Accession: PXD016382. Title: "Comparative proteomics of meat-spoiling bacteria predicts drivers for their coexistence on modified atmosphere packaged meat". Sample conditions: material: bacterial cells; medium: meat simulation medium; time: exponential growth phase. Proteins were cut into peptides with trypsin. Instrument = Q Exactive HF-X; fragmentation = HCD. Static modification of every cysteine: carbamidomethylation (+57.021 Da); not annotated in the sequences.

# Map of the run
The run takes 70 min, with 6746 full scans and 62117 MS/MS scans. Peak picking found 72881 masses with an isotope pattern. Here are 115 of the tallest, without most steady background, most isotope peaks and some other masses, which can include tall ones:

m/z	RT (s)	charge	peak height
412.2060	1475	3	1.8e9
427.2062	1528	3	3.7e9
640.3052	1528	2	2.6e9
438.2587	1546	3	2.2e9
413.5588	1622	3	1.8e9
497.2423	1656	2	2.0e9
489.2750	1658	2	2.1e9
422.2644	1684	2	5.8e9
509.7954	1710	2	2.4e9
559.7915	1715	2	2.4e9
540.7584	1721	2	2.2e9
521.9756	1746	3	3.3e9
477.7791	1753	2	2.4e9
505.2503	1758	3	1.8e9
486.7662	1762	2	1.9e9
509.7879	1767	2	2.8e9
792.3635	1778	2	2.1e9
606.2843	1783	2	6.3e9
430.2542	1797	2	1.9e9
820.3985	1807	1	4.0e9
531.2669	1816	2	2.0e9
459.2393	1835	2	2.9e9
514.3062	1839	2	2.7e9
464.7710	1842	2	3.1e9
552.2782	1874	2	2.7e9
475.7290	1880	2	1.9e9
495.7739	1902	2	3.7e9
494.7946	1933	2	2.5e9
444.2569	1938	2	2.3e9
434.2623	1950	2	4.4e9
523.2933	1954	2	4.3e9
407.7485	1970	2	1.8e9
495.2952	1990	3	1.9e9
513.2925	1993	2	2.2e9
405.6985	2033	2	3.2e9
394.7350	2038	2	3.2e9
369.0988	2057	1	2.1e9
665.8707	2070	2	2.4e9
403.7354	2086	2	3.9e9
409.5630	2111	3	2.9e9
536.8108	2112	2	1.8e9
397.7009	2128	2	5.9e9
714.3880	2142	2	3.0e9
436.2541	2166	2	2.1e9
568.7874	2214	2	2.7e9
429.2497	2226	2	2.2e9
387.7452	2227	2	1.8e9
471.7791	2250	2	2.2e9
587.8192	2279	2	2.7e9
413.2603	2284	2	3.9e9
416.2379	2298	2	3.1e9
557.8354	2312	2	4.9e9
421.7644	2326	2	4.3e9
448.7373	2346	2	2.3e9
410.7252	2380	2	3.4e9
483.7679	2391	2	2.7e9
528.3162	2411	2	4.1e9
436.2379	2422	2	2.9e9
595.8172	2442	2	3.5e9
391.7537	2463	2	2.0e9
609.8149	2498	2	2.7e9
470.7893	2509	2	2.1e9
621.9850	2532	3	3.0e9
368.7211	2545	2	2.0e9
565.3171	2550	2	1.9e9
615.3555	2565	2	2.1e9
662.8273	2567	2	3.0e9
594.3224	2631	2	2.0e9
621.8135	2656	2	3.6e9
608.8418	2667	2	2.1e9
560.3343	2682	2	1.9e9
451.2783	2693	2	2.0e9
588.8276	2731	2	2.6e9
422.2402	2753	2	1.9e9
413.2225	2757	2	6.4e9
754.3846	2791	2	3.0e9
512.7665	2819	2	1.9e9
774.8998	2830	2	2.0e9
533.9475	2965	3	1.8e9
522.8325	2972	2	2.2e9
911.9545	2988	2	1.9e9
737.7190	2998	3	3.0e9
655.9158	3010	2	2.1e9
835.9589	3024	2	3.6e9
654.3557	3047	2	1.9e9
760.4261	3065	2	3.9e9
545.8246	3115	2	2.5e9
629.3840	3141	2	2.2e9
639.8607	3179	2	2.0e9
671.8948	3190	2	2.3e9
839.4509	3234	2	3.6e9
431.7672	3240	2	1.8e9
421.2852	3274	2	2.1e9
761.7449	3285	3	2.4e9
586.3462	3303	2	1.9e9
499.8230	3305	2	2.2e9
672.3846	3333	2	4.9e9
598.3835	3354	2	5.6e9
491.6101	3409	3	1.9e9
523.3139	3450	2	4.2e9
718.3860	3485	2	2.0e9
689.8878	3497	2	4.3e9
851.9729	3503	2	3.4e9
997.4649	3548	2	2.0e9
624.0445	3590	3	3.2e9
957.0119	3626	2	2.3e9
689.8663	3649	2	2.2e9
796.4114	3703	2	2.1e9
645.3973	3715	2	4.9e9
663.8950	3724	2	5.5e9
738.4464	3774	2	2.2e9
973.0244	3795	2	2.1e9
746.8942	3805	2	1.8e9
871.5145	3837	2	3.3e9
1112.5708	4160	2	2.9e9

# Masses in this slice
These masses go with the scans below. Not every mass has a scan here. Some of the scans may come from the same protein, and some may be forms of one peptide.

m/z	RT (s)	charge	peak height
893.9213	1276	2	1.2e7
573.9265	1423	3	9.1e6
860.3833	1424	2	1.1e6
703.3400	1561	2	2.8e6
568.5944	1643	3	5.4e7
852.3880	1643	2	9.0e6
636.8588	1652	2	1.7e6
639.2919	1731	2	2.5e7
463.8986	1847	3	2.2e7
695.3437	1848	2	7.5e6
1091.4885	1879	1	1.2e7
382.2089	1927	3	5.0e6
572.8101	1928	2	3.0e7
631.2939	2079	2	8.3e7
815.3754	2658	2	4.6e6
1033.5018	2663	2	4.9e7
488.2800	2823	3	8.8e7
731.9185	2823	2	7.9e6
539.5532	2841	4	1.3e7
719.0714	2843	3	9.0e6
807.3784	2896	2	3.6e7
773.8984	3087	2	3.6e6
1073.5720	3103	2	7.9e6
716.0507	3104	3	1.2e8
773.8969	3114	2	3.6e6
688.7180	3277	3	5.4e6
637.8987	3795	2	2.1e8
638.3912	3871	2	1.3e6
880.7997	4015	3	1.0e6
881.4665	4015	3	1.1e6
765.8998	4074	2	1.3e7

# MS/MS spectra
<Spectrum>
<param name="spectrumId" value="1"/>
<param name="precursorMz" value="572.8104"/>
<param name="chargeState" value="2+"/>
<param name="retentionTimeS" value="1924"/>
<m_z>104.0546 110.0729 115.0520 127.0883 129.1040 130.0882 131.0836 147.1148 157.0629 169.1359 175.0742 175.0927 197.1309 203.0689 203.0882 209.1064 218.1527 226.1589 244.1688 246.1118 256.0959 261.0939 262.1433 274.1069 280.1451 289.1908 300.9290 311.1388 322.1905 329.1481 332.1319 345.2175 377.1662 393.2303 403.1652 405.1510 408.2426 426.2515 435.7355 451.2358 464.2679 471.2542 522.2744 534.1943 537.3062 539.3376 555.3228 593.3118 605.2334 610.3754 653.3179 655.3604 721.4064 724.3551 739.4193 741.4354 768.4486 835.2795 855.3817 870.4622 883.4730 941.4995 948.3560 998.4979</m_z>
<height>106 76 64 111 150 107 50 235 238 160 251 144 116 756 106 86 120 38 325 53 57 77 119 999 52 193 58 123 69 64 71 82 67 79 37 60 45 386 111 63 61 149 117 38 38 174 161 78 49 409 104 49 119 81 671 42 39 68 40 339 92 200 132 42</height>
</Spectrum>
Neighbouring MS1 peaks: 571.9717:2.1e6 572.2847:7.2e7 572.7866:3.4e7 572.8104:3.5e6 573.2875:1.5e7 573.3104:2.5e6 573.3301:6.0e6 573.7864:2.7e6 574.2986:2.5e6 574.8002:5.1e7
Annotated peaks:
129.1040 y1-H2O
130.0882 y1-NH3
147.1148 y1
262.1433 y2
655.3604 b6
768.4486 b7
883.4730 b8
998.4979 b9
Top hit: GRNDLVIDDK
Assignment confidence: 90%
Probable second peptide in the scan: SDAMEAIHAAK/2 at m/z 572.28, with b2 203.0689, y2 218.1527, b3 274.1069, y3 289.1908, b4 405.1510, y4 426.2515, b5 534.1943, y5 539.3376, b6 605.2334, y6 610.3754, y7 739.4193, b8 855.3817, y8 870.4622, y9 941.4995

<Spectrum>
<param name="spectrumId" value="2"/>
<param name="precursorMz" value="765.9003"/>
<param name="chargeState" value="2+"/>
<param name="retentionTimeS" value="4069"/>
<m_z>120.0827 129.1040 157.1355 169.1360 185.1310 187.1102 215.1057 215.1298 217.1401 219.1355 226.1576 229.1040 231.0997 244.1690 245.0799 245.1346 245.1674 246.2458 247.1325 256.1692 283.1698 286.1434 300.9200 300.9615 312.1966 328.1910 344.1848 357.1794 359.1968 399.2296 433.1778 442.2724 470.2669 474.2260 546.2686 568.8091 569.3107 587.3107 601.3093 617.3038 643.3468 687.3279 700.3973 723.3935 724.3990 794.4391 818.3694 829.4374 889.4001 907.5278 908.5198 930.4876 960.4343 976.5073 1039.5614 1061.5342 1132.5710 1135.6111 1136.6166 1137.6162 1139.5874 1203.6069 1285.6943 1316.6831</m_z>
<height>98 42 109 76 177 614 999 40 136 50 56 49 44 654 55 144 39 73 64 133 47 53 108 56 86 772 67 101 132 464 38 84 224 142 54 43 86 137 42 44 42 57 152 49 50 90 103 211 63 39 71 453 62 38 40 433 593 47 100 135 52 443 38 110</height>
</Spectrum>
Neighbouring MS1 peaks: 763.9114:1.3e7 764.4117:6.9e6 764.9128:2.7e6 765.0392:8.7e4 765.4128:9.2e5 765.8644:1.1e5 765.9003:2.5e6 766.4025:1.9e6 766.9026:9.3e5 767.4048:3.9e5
Annotated peaks:
129.1040 y1-H2O
157.1355 internal-LA-CO
185.1310 internal-LA
187.1102 a2
215.1057 b2
226.1576 y2-H2O
231.0997 internal-TE
244.1690 y2
256.1692 internal-LAA
328.1910 b3
344.1848 internal-TEL
359.1968 y3
399.2296 b4
433.1778 internal-AMTE
442.2724 a5
470.2669 b5
474.2260 y4
587.3107 y5
601.3093 b6
700.3973 y6
829.4374 y7
930.4876 y8
1039.5614 b10-H2O
1061.5342 y9
1132.5710 y10
1203.6069 y11
1316.6831 y12
Top hit: DVLAAMTELLDDPK
Assignment confidence: 99%

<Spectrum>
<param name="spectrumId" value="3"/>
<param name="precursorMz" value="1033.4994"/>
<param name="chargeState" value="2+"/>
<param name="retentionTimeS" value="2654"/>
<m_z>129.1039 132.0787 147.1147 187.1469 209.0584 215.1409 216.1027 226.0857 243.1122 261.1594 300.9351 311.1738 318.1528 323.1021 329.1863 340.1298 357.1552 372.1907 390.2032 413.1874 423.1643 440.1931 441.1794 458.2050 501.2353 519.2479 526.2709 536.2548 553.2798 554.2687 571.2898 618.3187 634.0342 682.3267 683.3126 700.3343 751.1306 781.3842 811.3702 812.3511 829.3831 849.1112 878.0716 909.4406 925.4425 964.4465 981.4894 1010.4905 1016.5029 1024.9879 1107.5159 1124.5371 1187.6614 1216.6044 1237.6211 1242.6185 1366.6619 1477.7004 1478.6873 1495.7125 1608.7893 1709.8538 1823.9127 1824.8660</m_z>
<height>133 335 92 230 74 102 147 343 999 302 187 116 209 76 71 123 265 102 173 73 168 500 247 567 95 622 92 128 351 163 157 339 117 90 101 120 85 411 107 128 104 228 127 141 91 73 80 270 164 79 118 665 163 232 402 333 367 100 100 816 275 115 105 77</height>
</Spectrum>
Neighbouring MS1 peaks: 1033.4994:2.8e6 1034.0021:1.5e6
Annotated peaks:
129.1039 y1-H2O
147.1147 y1
187.1469 internal-TI-CO
215.1409 internal-TI
216.1027 internal-NT
226.0857 b2-NH3
243.1122 b2
261.1594 y2
311.1738 internal-NTI-H2O
329.1863 internal-NTI
340.1298 b3-NH3
357.1552 b3
372.1907 y3-H2O
390.2032 y3
440.1931 b4-H2O
441.1794 b4-NH3
458.2050 b4
501.2353 y4-H2O
519.2479 y4
553.2798 b5-H2O
554.2687 b5-NH3
571.2898 b5
618.3187 y5
682.3267 b6-H2O
683.3126 b6-NH3
700.3343 b6
781.3842 y6
811.3702 b7-H2O
812.3511 b7-NH3
829.3831 b7
909.4406 y7
925.4425 b8-NH3
1010.4905 y8
1024.9879 prec-NH3(2+)
1107.5159 y9-NH3
1124.5371 y9
1237.6211 y10
1366.6619 y11
1477.7004 y12-H2O
1478.6873 y12-NH3
1495.7125 y12
1608.7893 y13
1709.8538 y14
Top hit: NQNTIEEINTQYVEENK
Assignment confidence: 99%

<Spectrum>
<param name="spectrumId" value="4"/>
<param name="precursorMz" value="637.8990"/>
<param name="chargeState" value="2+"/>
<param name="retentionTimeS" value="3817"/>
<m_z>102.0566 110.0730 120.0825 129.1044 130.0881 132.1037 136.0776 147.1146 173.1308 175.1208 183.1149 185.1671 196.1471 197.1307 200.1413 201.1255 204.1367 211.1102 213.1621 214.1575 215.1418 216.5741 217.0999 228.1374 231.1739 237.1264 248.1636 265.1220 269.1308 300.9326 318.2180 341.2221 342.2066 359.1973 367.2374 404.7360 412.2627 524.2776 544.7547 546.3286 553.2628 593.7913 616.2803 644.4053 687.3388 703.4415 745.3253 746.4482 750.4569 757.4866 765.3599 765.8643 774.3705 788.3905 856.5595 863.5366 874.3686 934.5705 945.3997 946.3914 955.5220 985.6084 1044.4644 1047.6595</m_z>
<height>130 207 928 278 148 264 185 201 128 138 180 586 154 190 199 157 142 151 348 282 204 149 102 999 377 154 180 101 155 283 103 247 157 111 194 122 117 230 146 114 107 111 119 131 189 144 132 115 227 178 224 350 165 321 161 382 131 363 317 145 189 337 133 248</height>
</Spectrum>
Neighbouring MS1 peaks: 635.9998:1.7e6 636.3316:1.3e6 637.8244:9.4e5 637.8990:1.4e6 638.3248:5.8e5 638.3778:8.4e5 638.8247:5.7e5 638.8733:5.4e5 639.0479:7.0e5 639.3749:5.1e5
Annotated peaks:
102.0566 imm. E
120.0825 imm. F
129.1044 y1-H2O
130.0881 y1-NH3
147.1146 y1
200.1413 a2
211.1102 b2-NH3
228.1374 b2
341.2221 b3
412.2627 b4
750.4569 y6
863.5366 y7
934.5705 y8
1047.6595 y9
Top hit: INLAIETFLLK
Assignment confidence: 90%

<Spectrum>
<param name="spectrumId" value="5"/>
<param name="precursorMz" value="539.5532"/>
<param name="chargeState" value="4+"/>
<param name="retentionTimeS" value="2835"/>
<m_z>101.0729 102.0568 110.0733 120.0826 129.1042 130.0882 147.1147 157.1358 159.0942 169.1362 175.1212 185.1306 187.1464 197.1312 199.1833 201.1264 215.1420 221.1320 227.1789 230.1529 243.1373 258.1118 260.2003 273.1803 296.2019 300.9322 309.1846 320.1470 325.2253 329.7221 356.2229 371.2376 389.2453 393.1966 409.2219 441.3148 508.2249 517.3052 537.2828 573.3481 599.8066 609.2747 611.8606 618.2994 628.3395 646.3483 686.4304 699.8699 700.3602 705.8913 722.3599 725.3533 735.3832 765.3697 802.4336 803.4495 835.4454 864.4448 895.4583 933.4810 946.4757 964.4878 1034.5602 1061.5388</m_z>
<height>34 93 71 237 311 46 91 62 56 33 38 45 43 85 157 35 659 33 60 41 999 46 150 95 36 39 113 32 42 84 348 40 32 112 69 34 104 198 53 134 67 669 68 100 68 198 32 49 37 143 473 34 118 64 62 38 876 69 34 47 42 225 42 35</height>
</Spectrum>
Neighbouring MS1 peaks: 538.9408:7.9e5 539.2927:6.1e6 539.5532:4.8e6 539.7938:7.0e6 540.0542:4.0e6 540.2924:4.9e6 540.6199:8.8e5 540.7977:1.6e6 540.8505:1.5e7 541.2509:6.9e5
Annotated peaks:
101.0729 imm. Q
102.0568 imm. E
110.0733 imm. H
120.0826 imm. F
129.1042 y1-H2O
130.0882 y1-NH3
147.1147 y1
221.1320 a2
258.1118 internal-EGA
260.2003 y2
325.2253 internal-KPV
371.2376 y3-H2O
389.2453 y3
409.2219 internal-ASLH
517.3052 y5
573.3481 b5
599.8066 y11(2+)
611.8606 b11(2+)
628.3395 y6-H2O
646.3483 y6
686.4304 b6
699.8699 y13(2+)
705.8913 b13(2+)
735.3832 y14(2+)
802.4336 y8
933.4810 y9
1061.5388 y10
Top hit: FTKPVIASLHQMGVEGAELK
Assignment confidence: 99%

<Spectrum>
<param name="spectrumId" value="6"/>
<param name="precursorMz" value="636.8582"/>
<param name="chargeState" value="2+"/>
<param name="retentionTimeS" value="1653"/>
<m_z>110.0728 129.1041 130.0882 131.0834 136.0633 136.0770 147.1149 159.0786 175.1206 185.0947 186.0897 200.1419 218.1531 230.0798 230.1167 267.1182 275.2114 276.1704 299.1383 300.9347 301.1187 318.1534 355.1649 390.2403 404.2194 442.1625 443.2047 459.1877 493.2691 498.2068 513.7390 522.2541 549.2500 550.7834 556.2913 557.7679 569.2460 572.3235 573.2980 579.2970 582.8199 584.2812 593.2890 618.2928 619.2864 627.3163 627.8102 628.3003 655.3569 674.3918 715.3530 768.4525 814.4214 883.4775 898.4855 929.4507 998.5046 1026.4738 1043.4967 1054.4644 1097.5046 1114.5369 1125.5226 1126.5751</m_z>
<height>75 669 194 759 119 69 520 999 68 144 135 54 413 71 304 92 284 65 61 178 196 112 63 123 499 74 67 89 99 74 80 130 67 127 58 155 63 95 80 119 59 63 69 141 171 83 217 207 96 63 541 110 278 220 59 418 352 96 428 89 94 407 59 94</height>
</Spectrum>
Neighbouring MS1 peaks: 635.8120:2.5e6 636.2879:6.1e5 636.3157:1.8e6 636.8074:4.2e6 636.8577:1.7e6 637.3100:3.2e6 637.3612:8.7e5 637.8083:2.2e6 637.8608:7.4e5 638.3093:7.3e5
Compared with scan 1, the neutral mass is about 128.10 Da heavier. Recurring here: scan 1's b6, b7, b8, b9 and y1. Shifted by that mass: that scan's y2 to 390.2403 (y3 here).
Annotated peaks:
129.1041 y1-H2O
130.0882 y1-NH3
147.1149 y1
275.2114 y2
390.2403 y3
443.2047 b4
556.2913 b5
655.3569 b6
768.4525 b7
883.4775 b8
998.5046 b9
Top hit: GRNDLVIDDKK
Assignment confidence: 98%

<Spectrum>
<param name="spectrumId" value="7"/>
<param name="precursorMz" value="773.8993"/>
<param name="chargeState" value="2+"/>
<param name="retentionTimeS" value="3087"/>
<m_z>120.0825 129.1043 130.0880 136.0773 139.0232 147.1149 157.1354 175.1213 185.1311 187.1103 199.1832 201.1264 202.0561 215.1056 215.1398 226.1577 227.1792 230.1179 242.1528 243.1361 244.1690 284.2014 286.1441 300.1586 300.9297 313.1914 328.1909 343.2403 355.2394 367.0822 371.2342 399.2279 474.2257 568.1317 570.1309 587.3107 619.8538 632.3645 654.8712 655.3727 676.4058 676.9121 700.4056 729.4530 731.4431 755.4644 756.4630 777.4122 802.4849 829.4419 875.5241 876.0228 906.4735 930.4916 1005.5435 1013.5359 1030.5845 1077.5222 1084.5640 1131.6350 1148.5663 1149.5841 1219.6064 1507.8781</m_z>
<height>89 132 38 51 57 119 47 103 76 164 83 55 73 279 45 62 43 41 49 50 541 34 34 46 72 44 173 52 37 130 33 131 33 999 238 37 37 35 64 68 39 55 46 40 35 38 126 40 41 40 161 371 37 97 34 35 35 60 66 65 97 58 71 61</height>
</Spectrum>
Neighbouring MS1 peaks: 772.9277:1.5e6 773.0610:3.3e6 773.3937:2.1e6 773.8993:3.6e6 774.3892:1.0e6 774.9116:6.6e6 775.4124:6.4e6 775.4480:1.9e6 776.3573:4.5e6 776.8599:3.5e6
Relative to scan 2, the neutral mass is about 16.00 Da heavier. The peaks in common include scan 2's b2, b3, b4, y2, y4, y5, y7 and y8. Shifted by that mass: that scan's y9 to 1077.5222, y10 to 1148.5663, y11 to 1219.6064.
Annotated peaks:
129.1043 y1-H2O
130.0880 y1-NH3
147.1149 y1
187.1103 a2
215.1056 b2
226.1577 y2-H2O
244.1690 y2
284.2014 internal-VLA
328.1909 b3
355.2394 internal-VLAA
371.2342 a4
399.2279 b4
474.2257 y4
587.3107 y5
829.4419 y7
930.4916 y8
1013.5359 y9-CH4SO
1077.5222 y9
1084.5640 y10-CH4SO
1148.5663 y10
1219.6064 y11
Top hit: DVLAAM[+15.9949]TELLDDPK
Assignment confidence: 99%

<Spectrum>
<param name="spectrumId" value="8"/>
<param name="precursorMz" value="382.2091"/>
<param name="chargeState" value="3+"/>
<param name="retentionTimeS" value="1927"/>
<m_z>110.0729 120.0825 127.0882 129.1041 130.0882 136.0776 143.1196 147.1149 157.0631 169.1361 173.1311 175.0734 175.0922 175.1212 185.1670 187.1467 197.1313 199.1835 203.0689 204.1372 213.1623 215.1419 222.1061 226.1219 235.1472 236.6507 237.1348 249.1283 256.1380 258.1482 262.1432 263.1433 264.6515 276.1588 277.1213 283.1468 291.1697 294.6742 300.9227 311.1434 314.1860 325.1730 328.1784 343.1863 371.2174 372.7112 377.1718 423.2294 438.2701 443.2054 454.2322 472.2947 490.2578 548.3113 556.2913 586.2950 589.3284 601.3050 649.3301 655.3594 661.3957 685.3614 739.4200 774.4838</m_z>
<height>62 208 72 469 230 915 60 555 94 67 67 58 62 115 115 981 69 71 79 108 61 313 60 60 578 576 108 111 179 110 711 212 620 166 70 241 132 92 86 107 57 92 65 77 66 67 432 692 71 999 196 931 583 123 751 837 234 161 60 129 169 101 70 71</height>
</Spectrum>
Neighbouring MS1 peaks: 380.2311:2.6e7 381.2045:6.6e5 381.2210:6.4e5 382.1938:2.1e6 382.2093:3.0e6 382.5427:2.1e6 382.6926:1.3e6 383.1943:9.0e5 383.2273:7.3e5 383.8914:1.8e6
The same neutral mass as scan 1, at another charge and at about the same time. Shared peaks include that scan's b6, y1 and y2.
Annotated peaks:
129.1041 y1-H2O
130.0882 y1-NH3
147.1149 y1
222.1061 b4(2+)
262.1432 y2
328.1784 b3
377.1718 y3
443.2054 b4
490.2578 y4
556.2913 b5
589.3284 y5
655.3594 b6
Top hit: GRNDLVIDDK
Assignment confidence: 99%

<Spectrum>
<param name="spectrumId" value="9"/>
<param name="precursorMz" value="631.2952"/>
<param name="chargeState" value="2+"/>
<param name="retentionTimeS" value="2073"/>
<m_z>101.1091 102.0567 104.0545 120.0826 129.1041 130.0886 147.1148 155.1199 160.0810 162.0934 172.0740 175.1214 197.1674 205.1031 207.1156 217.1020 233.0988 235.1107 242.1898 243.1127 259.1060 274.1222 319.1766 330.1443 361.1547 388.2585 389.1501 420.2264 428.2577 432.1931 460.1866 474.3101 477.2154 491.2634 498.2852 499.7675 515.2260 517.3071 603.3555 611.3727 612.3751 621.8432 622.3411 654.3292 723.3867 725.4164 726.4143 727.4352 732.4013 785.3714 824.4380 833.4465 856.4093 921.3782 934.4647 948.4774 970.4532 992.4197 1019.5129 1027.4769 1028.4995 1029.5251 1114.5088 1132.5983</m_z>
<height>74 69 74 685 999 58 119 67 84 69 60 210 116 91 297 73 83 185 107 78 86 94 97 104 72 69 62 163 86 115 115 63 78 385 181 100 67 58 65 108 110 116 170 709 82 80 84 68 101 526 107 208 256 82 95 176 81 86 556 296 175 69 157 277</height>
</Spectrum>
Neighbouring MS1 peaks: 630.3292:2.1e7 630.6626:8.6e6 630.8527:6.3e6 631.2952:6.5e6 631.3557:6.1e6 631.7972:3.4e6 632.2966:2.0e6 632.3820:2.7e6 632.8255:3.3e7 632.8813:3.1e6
Annotated peaks:
104.0545 imm. M
120.0826 imm. F
172.0740 internal-GN
175.1214 y1
207.1156 a2
217.1020 b2-H2O
235.1107 b2
243.1127 internal-GNA
259.1060 internal-SGN
274.1222 b3-H2O
319.1766 y3
330.1443 internal-SGNA
389.1501 b4-NH3
420.2264 y4
460.1866 b5-NH3
477.2154 b5
491.2634 y5
654.3292 y6
785.3714 y7
856.4093 y8
970.4532 y9
1027.4769 y10
1114.5088 y11
Top hit: FSGNAMYATSGR
Assignment confidence: 99%
Probable second peptide in the scan: KLADTEEVSLR/2 at m/z 630.85, with b2 242.1898, b4 428.2577, y4 474.3101, y5 603.3555, y6 732.4013, y7 833.4465, y8 948.4774, y9 1019.5129, y10 1132.5983

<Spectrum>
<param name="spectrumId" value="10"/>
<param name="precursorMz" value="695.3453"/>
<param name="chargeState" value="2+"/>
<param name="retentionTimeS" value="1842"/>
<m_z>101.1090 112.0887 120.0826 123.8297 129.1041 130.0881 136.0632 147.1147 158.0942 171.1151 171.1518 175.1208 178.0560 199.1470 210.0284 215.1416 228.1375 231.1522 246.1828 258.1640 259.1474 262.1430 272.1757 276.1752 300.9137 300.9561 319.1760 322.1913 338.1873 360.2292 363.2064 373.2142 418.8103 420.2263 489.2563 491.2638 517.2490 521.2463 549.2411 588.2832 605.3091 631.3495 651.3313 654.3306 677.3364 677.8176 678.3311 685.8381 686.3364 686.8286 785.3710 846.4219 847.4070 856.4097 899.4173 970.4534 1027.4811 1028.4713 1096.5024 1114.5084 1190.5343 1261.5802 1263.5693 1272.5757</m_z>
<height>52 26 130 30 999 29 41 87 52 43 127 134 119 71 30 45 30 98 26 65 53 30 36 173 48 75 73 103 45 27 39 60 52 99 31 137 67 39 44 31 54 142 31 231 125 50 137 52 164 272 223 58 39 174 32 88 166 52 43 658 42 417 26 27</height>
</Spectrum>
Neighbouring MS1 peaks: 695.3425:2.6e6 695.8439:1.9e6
Relative to scan 9, this peptide measures about 128.10 Da heavier. Recurring here: that scan's y1, y3, y5, y6, y7, y8, y10 and y11. Moved by the same mass: that scan's b2 to 363.2064 (b3 here), b5 to 605.3091 (b6 here).
Annotated peaks:
101.1090 a1
112.0887 imm. R-NH3
120.0826 imm. F
158.0942 y1-NH3
175.1208 y1
258.1640 b2-H2O
259.1474 b2-NH3
276.1752 b2
319.1760 y3
363.2064 b3
420.2263 b4
491.2638 y5
517.2490 b5-NH3
549.2411 y11-NH3(2+)
588.2832 b6-NH3
605.3091 b6
654.3306 y6
686.3364 prec-H2O(2+)
686.8286 prec-NH3(2+)
785.3710 y7
856.4097 y8
899.4173 b8
970.4534 b9
1027.4811 y10
1096.5024 y11-H2O
1114.5084 y11
1261.5802 y12
Top hit: KFSGNAMYATSGR
Assignment confidence: 99%

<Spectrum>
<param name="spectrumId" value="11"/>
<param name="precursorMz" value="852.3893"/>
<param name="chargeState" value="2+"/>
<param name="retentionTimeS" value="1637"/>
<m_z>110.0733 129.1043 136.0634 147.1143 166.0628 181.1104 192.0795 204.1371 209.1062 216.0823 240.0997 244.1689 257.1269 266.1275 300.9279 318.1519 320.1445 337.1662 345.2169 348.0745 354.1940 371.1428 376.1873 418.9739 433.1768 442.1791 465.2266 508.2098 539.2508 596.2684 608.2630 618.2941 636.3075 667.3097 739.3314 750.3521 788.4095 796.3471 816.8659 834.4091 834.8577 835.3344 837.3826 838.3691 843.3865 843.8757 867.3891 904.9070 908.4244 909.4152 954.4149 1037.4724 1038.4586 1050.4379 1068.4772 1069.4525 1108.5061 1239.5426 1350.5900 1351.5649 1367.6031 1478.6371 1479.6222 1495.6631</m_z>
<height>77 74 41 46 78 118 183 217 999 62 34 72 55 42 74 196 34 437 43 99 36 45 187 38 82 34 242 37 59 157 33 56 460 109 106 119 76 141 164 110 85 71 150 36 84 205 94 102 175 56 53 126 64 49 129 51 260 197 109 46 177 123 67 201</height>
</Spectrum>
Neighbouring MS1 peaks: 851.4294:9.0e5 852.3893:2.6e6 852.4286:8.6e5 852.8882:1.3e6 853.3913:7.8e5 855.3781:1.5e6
Annotated peaks:
110.0733 imm. H
129.1043 y1-H2O
147.1143 y1
181.1104 a2
204.1371 y2
209.1062 b2
257.1269 internal-QQ
266.1275 internal-HQ
320.1445 b3-NH3
337.1662 b3
376.1873 y4
433.1768 internal-PYGD
465.2266 b4
539.2508 y5
596.2684 b5
618.2941 y6-H2O
636.3075 y6
667.3097 b6
739.3314 y14-H2O(2+)
750.3521 y7
796.3471 b7
816.8659 y15(2+)
837.3826 y8
843.3865 prec-H2O(2+)
843.8757 prec-NH3(2+)
867.3891 b8
908.4244 y9
954.4149 b9
1037.4724 y10
1068.4772 b10
1108.5061 y11
1239.5426 y12
1350.5900 y13-NH3
1367.6031 y13
1478.6371 y14-NH3
1495.6631 y14
Top hit: AHQQMAEASNPYGDGK
Assignment confidence: 99%

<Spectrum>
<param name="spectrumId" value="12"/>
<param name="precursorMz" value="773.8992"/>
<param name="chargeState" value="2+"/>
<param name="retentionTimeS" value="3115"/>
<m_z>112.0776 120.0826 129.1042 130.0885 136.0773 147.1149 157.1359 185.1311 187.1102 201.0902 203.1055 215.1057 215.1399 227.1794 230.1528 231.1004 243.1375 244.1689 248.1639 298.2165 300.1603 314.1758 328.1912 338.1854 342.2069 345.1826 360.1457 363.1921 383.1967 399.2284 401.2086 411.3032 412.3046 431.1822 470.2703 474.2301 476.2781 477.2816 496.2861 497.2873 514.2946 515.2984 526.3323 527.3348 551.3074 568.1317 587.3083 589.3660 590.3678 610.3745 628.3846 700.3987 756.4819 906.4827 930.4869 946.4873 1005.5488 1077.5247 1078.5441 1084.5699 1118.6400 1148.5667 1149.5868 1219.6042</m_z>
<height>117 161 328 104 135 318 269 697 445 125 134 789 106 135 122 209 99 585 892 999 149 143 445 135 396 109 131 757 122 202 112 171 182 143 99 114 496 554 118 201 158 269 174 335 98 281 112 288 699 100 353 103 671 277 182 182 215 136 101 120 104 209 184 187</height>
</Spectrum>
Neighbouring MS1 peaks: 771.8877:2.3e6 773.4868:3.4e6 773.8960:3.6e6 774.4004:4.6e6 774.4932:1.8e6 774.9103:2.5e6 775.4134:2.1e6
The same precursor as scan 7 and at about the same time. Shared peaks include scan 7's y1, y2, y4, y5, y8, y9, y10 and y11.
Annotated peaks:
129.1042 y1-H2O
130.0885 y1-NH3
147.1149 y1
187.1102 a2
215.1057 b2
244.1689 y2
328.1912 b3
342.2069 internal-LLD
399.2284 b4
470.2703 b5
474.2301 y4
587.3083 y5
700.3987 y6
930.4869 y8
1077.5247 y9
1084.5699 y10-CH4SO
1148.5667 y10
1219.6042 y11
Top hit: DVLAAM[+15.9949]TELLDDPK
Assignment confidence: 99%

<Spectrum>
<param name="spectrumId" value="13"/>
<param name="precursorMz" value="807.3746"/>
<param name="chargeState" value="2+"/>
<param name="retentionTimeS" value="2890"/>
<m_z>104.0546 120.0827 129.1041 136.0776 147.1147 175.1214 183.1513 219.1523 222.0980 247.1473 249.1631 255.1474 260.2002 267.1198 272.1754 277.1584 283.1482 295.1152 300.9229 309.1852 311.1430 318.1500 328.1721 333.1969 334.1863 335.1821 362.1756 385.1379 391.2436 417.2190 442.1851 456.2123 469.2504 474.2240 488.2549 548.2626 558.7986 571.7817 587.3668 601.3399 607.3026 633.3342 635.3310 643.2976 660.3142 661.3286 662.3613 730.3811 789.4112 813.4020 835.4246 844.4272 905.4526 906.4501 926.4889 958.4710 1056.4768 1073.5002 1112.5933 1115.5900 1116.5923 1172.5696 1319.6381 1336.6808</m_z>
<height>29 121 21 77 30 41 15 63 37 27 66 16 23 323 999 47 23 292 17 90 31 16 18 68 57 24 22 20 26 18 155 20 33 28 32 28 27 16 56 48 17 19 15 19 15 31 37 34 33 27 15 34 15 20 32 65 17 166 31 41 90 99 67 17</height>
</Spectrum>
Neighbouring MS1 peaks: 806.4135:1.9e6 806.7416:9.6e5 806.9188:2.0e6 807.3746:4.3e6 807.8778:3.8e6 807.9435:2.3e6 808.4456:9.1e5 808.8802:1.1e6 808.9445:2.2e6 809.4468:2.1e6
Annotated peaks:
104.0546 imm. M
120.0827 imm. F
136.0776 imm. Y
175.1214 y1
219.1523 internal-FV-CO
247.1473 internal-FV
255.1474 y2-NH3
267.1198 a2
272.1754 y2
283.1482 internal-YF-CO
295.1152 b2
311.1430 internal-YF
362.1756 internal-FVD
442.1851 b3
488.2549 y4
601.3399 y5
730.3811 y6
844.4272 y7
958.4710 y8
1056.4768 y9-NH3
1073.5002 y9
1172.5696 y10
1319.6381 y11
Top hit: MYFVDNNEITDPR
Assignment confidence: 99%

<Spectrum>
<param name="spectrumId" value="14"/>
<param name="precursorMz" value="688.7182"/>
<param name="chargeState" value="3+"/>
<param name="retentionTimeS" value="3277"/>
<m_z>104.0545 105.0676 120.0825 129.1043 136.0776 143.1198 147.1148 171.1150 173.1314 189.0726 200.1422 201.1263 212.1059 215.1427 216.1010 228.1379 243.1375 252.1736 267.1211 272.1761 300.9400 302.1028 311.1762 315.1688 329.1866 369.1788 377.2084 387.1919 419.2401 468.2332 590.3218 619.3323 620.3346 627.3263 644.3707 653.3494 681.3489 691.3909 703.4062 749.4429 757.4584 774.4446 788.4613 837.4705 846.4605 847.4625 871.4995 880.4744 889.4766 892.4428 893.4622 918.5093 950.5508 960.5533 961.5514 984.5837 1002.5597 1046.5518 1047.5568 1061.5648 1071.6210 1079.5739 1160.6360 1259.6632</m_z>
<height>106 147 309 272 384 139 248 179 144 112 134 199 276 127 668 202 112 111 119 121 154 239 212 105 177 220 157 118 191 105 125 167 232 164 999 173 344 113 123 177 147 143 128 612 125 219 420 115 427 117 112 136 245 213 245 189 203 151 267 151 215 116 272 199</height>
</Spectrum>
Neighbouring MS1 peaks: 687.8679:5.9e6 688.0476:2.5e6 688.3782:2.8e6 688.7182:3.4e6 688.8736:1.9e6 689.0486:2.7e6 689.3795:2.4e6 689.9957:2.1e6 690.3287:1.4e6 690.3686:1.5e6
Annotated peaks:
120.0825 imm. F
129.1043 y1-H2O
147.1148 y1
590.3218 y5
703.4062 y6
774.4446 y7
1002.5597 y9
1061.5648 b10
Top hit: DKIFITGNTAIDALNETVK at M+1
Assignment confidence: 90%

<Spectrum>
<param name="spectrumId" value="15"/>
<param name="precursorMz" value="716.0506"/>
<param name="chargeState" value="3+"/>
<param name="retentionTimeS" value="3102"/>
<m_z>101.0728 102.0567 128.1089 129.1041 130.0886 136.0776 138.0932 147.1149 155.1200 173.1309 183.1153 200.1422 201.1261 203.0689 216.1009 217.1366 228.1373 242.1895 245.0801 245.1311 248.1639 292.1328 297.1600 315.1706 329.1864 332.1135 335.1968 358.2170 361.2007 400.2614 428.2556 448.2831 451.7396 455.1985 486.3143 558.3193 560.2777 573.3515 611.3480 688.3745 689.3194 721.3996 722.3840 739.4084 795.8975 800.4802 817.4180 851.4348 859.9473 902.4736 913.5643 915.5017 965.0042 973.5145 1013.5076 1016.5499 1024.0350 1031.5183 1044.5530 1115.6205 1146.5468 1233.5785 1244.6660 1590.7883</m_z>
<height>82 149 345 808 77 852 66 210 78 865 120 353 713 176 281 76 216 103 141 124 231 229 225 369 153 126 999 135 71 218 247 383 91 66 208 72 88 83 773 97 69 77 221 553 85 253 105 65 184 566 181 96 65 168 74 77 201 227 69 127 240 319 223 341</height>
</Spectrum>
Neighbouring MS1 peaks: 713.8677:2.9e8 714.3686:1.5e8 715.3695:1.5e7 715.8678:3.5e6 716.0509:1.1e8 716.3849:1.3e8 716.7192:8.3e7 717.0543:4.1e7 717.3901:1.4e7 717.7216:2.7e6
Annotated peaks:
101.0728 imm. Q
102.0567 imm. E
129.1041 y1-H2O
130.0886 y1-NH3
136.0776 imm. Y
147.1149 y1
173.1309 a2
183.1153 b2-H2O
200.1422 internal-NI-CO
201.1261 b2
203.0689 internal-SD
216.1009 internal-TN
217.1366 internal-PF-CO
228.1373 internal-NI
242.1895 internal-IK
245.0801 internal-DE
245.1311 internal-PF
248.1639 y2
292.1328 internal-YQ
297.1600 b3-H2O
315.1706 b3
329.1864 internal-TNI
332.1135 internal-SDE
335.1968 y3
358.2170 internal-PFL
361.2007 y6-H2O(2+)
400.2614 a4
428.2556 b4
448.2831 y4
451.7396 y7(2+)
455.1985 internal-YQY
486.3143 internal-IKPF
558.3193 b10(2+)
560.2777 internal-PFLSD
611.3480 y5
689.3194 internal-PFLSDE
721.3996 y6-H2O
722.3840 y6-NH3
739.4084 y6
795.8975 y13(2+)
800.4802 b7
851.4348 y14-NH3(2+)
859.9473 y14(2+)
902.4736 y7
913.5643 b8
965.0042 y16-NH3(2+)
973.5145 y16(2+)
1013.5076 y8-H2O
1024.0350 y17(2+)
1031.5183 y8
1115.6205 b10
1146.5468 y9
1233.5785 y10
1244.6660 b11
1590.7883 y13
Top hit: VTNIKPFLSDEYQYISTK
Assignment confidence: 99%

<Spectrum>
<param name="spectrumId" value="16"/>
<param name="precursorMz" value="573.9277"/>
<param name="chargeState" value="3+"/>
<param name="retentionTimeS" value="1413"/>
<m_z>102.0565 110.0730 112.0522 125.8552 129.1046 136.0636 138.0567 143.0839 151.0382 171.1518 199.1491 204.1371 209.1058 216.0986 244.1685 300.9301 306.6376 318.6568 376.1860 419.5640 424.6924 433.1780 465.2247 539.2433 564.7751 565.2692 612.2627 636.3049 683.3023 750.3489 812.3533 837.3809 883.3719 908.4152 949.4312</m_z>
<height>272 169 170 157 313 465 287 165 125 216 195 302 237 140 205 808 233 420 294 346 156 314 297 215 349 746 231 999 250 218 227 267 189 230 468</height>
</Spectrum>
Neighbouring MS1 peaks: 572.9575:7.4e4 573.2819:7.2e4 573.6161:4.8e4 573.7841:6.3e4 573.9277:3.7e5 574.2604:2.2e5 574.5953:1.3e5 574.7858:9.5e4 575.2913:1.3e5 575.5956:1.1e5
Compared with scan 11, this peptide measures about 16.00 Da heavier. The peaks in common include that scan's b4, y2, y4, y5, y6, y7, y8 and y9. Shifted by that mass: scan 11's b5 to 612.2627, b6 to 683.3023, b7 to 812.3533, b8 to 883.3719.
Annotated peaks:
102.0565 imm. E
110.0730 imm. H
129.1046 y1-H2O
204.1371 y2
209.1058 b2
306.6376 b5(2+)
318.6568 y6(2+)
376.1860 y4
433.1780 internal-PYGD
465.2247 b4
539.2433 y5
612.2627 b5
636.3049 y6
683.3023 b6
750.3489 y7
812.3533 b7
837.3809 y8
883.3719 b8
908.4152 y9
Top hit: AHQQM[+15.9949]AEASNPYGDGK
Assignment confidence: 99%

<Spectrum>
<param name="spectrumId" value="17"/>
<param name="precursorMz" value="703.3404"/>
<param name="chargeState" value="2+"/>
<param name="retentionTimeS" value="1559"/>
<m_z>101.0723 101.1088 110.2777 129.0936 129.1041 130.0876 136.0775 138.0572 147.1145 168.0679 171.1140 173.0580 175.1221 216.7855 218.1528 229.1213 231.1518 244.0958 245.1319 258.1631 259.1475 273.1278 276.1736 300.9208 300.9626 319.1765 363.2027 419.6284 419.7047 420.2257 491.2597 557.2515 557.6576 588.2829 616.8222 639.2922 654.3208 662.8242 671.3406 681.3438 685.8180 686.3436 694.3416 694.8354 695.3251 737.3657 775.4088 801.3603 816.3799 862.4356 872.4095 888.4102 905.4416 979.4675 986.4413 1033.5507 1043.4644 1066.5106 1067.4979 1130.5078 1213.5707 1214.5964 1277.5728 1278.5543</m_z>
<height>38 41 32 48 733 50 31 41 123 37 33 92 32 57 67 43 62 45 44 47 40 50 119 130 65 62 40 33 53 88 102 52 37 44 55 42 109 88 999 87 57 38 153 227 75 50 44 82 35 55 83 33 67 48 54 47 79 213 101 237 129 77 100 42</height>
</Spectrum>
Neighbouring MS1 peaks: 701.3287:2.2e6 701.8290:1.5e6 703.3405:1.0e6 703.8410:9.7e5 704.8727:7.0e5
Compared with scan 10, this peptide measures about 15.99 Da heavier. Recurring here: that scan's b2, b3, b4, y1, y3, y5 and y6. Moved by the same mass: scan 10's b9 to 986.4413, y7 to 801.3603, y8 to 872.4095, y10 to 1043.4644, y11 to 1130.5078.
Annotated peaks:
101.1088 a1
136.0775 imm. Y
175.1221 y1
258.1631 b2-H2O
259.1475 b2-NH3
276.1736 b2
319.1765 y3
363.2027 b3
420.2257 b4
491.2597 y5
588.2829 b6-NH3
639.2922 y12(2+)
654.3208 y6
671.3406 prec-CH4SO(2+)
694.3416 prec-H2O(2+)
694.8354 prec-NH3(2+)
737.3657 y7-CH4SO
801.3603 y7
872.4095 y8
979.4675 y10-CH4SO
986.4413 b9
1043.4644 y10
1130.5078 y11
1213.5707 y12-CH4SO
1277.5728 y12
Top hit: KFSGNAM[+15.9949]YATSGR
Assignment confidence: 99%

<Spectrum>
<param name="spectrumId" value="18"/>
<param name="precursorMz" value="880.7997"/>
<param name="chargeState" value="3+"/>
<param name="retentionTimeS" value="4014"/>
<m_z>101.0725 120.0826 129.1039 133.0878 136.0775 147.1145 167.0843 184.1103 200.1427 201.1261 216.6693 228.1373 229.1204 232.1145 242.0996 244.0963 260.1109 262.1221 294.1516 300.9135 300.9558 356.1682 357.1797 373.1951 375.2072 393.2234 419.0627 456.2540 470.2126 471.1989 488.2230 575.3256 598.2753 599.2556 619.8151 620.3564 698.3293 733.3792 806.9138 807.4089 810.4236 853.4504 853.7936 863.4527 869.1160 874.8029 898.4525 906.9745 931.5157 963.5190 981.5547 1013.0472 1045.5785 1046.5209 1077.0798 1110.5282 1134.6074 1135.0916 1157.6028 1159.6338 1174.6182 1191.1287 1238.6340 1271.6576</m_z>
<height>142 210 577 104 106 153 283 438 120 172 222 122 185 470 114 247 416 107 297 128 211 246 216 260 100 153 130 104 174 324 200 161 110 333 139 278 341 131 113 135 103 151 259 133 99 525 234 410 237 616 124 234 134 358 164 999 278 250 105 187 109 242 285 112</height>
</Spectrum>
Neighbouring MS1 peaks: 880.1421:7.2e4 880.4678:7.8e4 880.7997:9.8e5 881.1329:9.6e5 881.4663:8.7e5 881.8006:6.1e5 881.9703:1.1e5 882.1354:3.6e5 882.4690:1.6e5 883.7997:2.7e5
Annotated peaks:
101.0725 a1
120.0826 imm. F
129.1039 y1-H2O
136.0775 imm. Y
147.1145 y1
200.1427 internal-QV-CO
201.1261 internal-LS
228.1373 internal-QV
229.1204 internal-LD
232.1145 a2
242.0996 b2-H2O
244.0963 internal-DQ
260.1109 b2
262.1221 internal-FN
294.1516 y2
356.1682 b3-NH3
357.1797 internal-LDQ
373.1951 b3
375.2072 y3-H2O
393.2234 y3
456.2540 internal-LDQV
470.2126 b4-H2O
471.1989 b4-NH3
488.2230 b4
598.2753 b5-H2O
599.2556 b5-NH3
619.8151 y10(2+)
620.3564 y5
698.3293 b6-NH3
733.3792 y12(2+)
806.9138 y13(2+)
807.4089 y13(2+) 13C
810.4236 b7-H2O
863.4527 y14(2+)
898.4525 y15-NH3(2+)
906.9745 y15(2+)
931.5157 y16-CH4SO(2+)
963.5190 y16(2+)
1013.0472 y17(2+)
1046.5209 y9-CH4SO
1077.0798 y18(2+)
1110.5282 y9
1134.6074 y19(2+)
1174.6182 y10-CH4SO
1191.1287 y20(2+)
1238.6340 b21-H2O(2+)
1271.6576 b11-H2O
Top hit: QMLDQVLSIFNIKPDYDLNVM[+15.9949]K
Assignment confidence: 99%

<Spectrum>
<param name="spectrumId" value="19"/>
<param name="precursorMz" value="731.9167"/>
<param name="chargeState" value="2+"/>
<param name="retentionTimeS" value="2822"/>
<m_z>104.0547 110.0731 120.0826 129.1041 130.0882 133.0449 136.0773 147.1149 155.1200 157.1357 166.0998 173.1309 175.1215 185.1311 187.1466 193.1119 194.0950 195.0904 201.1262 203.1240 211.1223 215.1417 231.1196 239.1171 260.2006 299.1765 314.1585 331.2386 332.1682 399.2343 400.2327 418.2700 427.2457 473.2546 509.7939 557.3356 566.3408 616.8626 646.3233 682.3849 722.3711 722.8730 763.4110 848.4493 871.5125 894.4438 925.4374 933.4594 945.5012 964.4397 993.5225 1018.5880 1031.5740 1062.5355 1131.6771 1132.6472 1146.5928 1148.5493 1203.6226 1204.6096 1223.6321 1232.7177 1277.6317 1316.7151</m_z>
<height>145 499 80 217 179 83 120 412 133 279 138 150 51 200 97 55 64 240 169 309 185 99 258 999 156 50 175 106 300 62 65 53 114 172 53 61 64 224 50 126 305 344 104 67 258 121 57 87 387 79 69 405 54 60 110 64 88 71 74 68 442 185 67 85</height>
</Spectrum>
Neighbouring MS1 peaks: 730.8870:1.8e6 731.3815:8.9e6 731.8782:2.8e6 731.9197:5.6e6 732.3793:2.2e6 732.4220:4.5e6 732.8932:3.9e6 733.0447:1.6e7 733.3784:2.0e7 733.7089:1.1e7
Annotated peaks:
104.0547 imm. M
120.0826 imm. F
129.1041 y1-H2O
130.0882 y1-NH3
147.1149 y1
203.1240 a2
231.1196 b2
260.2006 y2
314.1585 b3-H2O
331.2386 y3
332.1682 b3
399.2343 y7-NH3(2+)
427.2457 b4-H2O
509.7939 y9(2+)
557.3356 y5
566.3408 y10(2+)
616.8626 y11(2+)
682.3849 y12(2+)
871.5125 y8
1018.5880 y9
1131.6771 y10
1232.7177 y11
1316.7151 b12
Top hit: VMTIFGTRPEAIK
Assignment confidence: 99%

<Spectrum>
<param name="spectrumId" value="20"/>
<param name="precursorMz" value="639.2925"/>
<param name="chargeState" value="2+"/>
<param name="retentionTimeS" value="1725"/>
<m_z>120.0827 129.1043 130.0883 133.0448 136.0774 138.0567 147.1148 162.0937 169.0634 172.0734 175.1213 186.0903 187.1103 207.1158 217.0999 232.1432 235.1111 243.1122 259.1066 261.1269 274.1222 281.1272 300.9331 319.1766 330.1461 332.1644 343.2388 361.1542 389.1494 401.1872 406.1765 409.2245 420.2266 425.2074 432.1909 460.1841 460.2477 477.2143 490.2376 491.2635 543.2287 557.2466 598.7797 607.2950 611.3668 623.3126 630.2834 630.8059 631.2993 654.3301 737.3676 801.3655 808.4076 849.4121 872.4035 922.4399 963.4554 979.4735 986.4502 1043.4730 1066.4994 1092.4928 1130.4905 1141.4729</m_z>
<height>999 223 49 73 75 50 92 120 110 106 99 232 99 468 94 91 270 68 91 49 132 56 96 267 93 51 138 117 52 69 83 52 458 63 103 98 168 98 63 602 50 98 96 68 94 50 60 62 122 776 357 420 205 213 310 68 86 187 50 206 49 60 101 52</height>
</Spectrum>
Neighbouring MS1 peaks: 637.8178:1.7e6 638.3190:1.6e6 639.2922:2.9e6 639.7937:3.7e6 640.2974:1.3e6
Against scan 9, the neutral mass is about 15.99 Da heavier. The peaks in common include scan 9's b2, b5, y1, y3, y4, y5 and y6. Moved by the same mass: that scan's y7 to 801.3655, y8 to 872.4035, y9 to 986.4502, y10 to 1043.4730.
Annotated peaks:
120.0827 imm. F
136.0774 imm. Y
172.0734 internal-GN
175.1213 y1
186.0903 internal-NA
207.1158 a2
217.0999 b2-H2O
232.1432 y2
235.1111 b2
243.1122 internal-GNA
259.1066 internal-SGN
274.1222 b3-H2O
319.1766 y3
330.1461 internal-SGNA
389.1494 b4-NH3
401.1872 y7(2+)
406.1765 b4
420.2266 y4
460.1841 b5-NH3
477.2143 b5
491.2635 y5
557.2466 y11-NH3(2+)
607.2950 prec-CH4SO(2+)
630.2834 prec-H2O(2+)
654.3301 y6
737.3676 y7-CH4SO
801.3655 y7
808.4076 y8-CH4SO
872.4035 y8
979.4735 y10-CH4SO
986.4502 y9
1043.4730 y10
1066.4994 y11-CH4SO
Top hit: FSGNAM[+15.9949]YATSGR
Assignment confidence: 99%

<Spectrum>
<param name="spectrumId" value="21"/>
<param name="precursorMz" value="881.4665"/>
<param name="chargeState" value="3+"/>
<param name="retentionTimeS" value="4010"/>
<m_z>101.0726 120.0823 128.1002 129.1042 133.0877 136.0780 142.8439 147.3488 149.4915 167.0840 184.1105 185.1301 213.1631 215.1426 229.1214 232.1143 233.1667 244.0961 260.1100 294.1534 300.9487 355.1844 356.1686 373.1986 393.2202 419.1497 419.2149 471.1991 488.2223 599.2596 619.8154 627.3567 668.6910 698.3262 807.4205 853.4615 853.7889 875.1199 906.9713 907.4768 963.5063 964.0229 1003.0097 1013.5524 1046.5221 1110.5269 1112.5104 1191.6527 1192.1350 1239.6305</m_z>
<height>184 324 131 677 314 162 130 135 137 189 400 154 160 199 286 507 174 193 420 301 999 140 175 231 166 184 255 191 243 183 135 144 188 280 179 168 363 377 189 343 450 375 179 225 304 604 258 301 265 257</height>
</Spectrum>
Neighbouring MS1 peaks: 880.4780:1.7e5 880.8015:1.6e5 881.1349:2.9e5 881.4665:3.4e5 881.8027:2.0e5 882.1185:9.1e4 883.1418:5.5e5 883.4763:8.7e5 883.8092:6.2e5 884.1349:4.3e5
Annotated peaks:
101.0726 a1
120.0823 imm. F
129.1042 y1-H2O
136.0780 imm. Y
232.1143 a2
260.1100 b2
294.1534 y2
355.1844 b3-H2O
356.1686 b3-NH3
373.1986 b3
393.2202 y3
471.1991 b4-NH3
488.2223 b4
599.2596 b5-NH3
619.8154 y10(2+)
698.3262 b6-NH3
875.1199 prec-NH3(3+)
906.9713 y15(2+)
907.4768 y15(2+) 13C
963.5063 y16(2+)
1046.5221 y9-CH4SO
1110.5269 y9
Top hit: QMLDQVLSIFNIKPDYDLNVM[+15.9949]K at M+2
Assignment confidence: 85%
Lower-ranked matches: QMLDQVLSIFN[+0.9840]IKPDYDLNVM[+15.9949]K at M+1 (confidence 5%)
A deamidated peptide is hard to tell from a heavier isotope of the unmodified one.

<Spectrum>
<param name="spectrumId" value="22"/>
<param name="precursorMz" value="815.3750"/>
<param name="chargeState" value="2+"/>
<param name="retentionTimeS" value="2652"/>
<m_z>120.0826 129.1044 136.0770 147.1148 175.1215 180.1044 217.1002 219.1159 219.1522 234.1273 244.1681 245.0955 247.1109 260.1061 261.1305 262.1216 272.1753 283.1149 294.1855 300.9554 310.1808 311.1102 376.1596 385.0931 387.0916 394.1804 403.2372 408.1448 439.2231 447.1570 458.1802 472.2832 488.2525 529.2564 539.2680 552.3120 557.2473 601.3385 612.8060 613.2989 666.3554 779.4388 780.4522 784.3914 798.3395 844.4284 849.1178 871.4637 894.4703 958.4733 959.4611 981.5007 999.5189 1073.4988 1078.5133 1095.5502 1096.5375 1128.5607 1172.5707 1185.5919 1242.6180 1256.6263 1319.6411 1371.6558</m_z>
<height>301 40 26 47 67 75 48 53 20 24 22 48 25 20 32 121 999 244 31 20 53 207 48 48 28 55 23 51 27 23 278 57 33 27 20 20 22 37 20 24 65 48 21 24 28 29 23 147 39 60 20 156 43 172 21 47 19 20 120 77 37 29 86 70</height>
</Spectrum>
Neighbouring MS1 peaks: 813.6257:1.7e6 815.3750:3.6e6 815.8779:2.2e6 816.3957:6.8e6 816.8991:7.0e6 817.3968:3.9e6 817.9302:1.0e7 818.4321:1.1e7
Relative to scan 13, this peptide measures about 16.00 Da heavier. The peaks in common include that scan's y2, y4, y5, y7, y8, y9, y10 and y11. Shifted by that mass: that scan's b2 to 311.1102, b3 to 458.1802.
Annotated peaks:
120.0826 imm. F
136.0770 imm. Y
175.1215 y1
247.1109 b2-CH4SO
272.1753 y2
283.1149 a2
311.1102 b2
394.1804 b3-CH4SO
458.1802 b3
488.2525 y4
529.2564 a4
557.2473 b4
601.3385 y5
844.4284 y7
958.4733 y8
1073.4988 y9
1172.5707 y10
1319.6411 y11
Top hit: M[+15.9949]YFVDNNEITDPR
Assignment confidence: 99%

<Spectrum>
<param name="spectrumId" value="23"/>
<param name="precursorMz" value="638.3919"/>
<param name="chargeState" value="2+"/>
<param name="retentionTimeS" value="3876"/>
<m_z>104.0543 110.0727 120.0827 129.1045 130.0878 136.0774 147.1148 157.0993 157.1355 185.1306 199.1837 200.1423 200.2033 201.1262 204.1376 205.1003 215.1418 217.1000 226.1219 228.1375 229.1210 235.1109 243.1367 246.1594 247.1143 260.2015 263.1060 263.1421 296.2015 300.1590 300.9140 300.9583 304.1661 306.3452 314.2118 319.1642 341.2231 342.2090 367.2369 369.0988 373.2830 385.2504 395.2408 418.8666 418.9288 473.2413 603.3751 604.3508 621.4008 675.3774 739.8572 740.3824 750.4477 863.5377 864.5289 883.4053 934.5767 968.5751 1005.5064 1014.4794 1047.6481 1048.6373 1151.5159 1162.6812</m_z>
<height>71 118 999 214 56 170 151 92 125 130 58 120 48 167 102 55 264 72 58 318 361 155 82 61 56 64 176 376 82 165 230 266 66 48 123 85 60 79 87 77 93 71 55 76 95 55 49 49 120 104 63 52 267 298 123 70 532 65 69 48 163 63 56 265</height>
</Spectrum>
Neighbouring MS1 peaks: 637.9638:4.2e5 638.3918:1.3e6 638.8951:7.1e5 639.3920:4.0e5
Relative to scan 4, the neutral mass is about 0.99 Da heavier. Shared peaks include scan 4's y1, y6, y7, y8 and y9. Shifted by that mass: that scan's b2 to 229.1210, b3 to 342.2090.
Annotated peaks:
120.0827 imm. F
129.1045 y1-H2O
130.0878 y1-NH3
147.1148 y1
157.1355 internal-LA-CO
185.1306 internal-LA
201.1262 a2
215.1418 internal-IE-CO
229.1210 b2
243.1367 internal-IE
260.2015 y2
300.1590 internal-N[+0.9840]LA
314.2118 a3
342.2090 b3
373.2830 y3
395.2408 b4-H2O
603.3751 y5-H2O
621.4008 y5
750.4477 y6
863.5377 y7
934.5767 y8
1047.6481 y9
1162.6812 y10
Top hit: IN[+0.9840]LAIETFLLK
Assignment confidence: 98%

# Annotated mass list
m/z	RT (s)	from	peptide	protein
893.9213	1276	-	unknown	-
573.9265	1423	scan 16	AHQQM[+15.9949]AEASNPYGDGK	UDP-N-acetylglucosamine 2-epimerase (non-hydrolyzing) (A0A7Z8D0H6)
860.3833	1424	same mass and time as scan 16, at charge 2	AHQQM[+15.9949]AEASNPYGDGK	UDP-N-acetylglucosamine 2-epimerase (non-hydrolyzing) (A0A7Z8D0H6)
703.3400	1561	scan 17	KFSGNAM[+15.9949]YATSGR	lipoate--protein ligase (A0A2R7ZZB9)
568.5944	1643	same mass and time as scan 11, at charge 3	AHQQMAEASNPYGDGK	UDP-N-acetylglucosamine 2-epimerase (non-hydrolyzing) (A0A7Z8D0H6)
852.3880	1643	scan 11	AHQQMAEASNPYGDGK	UDP-N-acetylglucosamine 2-epimerase (non-hydrolyzing) (A0A7Z8D0H6)
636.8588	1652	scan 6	GRNDLVIDDKK	lipoate--protein ligase (A0A2R7ZZB9)
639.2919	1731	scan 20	FSGNAM[+15.9949]YATSGR	lipoate--protein ligase (A0A2R7ZZB9)
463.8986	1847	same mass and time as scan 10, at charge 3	KFSGNAMYATSGR	lipoate--protein ligase (A0A2R7ZZB9)
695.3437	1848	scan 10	KFSGNAMYATSGR	lipoate--protein ligase (A0A2R7ZZB9)
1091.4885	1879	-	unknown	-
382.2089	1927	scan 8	GRNDLVIDDK	lipoate--protein ligase (A0A2R7ZZB9)
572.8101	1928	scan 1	GRNDLVIDDK	lipoate--protein ligase (A0A2R7ZZB9)
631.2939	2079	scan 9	FSGNAMYATSGR	lipoate--protein ligase (A0A2R7ZZB9)
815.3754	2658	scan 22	M[+15.9949]YFVDNNEITDPR	lipoate--protein ligase (A0A2R7ZZB9)
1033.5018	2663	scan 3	NQNTIEEINTQYVEENK	lipoate--protein ligase (A0A2R7ZZB9)
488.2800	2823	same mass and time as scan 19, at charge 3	VMTIFGTRPEAIK	UDP-N-acetylglucosamine 2-epimerase (non-hydrolyzing) (A0A7Z8D0H6)
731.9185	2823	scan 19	VMTIFGTRPEAIK	UDP-N-acetylglucosamine 2-epimerase (non-hydrolyzing) (A0A7Z8D0H6)
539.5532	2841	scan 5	FTKPVIASLHQMGVEGAELK	lipoate--protein ligase (A0A2R7ZZB9)
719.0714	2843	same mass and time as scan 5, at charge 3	FTKPVIASLHQMGVEGAELK	lipoate--protein ligase (A0A2R7ZZB9)
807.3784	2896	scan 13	MYFVDNNEITDPR	lipoate--protein ligase (A0A2R7ZZB9)
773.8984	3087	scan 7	DVLAAM[+15.9949]TELLDDPK	UDP-N-acetylglucosamine 2-epimerase (non-hydrolyzing) (A0A7Z8D0H6)
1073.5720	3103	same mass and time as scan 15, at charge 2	VTNIKPFLSDEYQYISTK	lipoate--protein ligase (A0A2R7ZZB9)
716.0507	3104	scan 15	VTNIKPFLSDEYQYISTK	lipoate--protein ligase (A0A2R7ZZB9)
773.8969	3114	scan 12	DVLAAM[+15.9949]TELLDDPK	UDP-N-acetylglucosamine 2-epimerase (non-hydrolyzing) (A0A7Z8D0H6)
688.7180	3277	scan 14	DKIFITGNTAIDALNETVK at M+1	UDP-N-acetylglucosamine 2-epimerase (non-hydrolyzing) (A0A7Z8D0H6)
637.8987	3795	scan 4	INLAIETFLLK	lipoate--protein ligase (A0A2R7ZZB9)
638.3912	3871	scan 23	IN[+0.9840]LAIETFLLK	lipoate--protein ligase (A0A2R7ZZB9)
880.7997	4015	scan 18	QMLDQVLSIFNIKPDYDLNVM[+15.9949]K	UDP-N-acetylglucosamine 2-epimerase (non-hydrolyzing) (A0A7Z8D0H6)
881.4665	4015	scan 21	QMLDQVLSIFNIKPDYDLNVM[+15.9949]K at M+2	UDP-N-acetylglucosamine 2-epimerase (non-hydrolyzing) (A0A7Z8D0H6)
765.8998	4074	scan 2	DVLAAMTELLDDPK	UDP-N-acetylglucosamine 2-epimerase (non-hydrolyzing) (A0A7Z8D0H6)

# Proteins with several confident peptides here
- Scans 1, 3, 4, 5, 6, 8, 9, 10, 13, 15, 17, 20, 22 and 23: 9 peptides of lipoate--protein ligase (CKN69_08190, A0A2R7ZZB9). These scans cover residues 1-24, 47-63, 102-144 and 183-200 of its 335 residues.
- Scans 2, 7, 11, 12, 14, 16, 18, 19 and 21: 5 peptides of UDP-N-acetylglucosamine 2-epimerase (non-hydrolyzing) (CKN69_01980, A0A7Z8D0H6). These scans cover residues 6-18, 45-66, 168-186 and 327-356 of its 382 residues.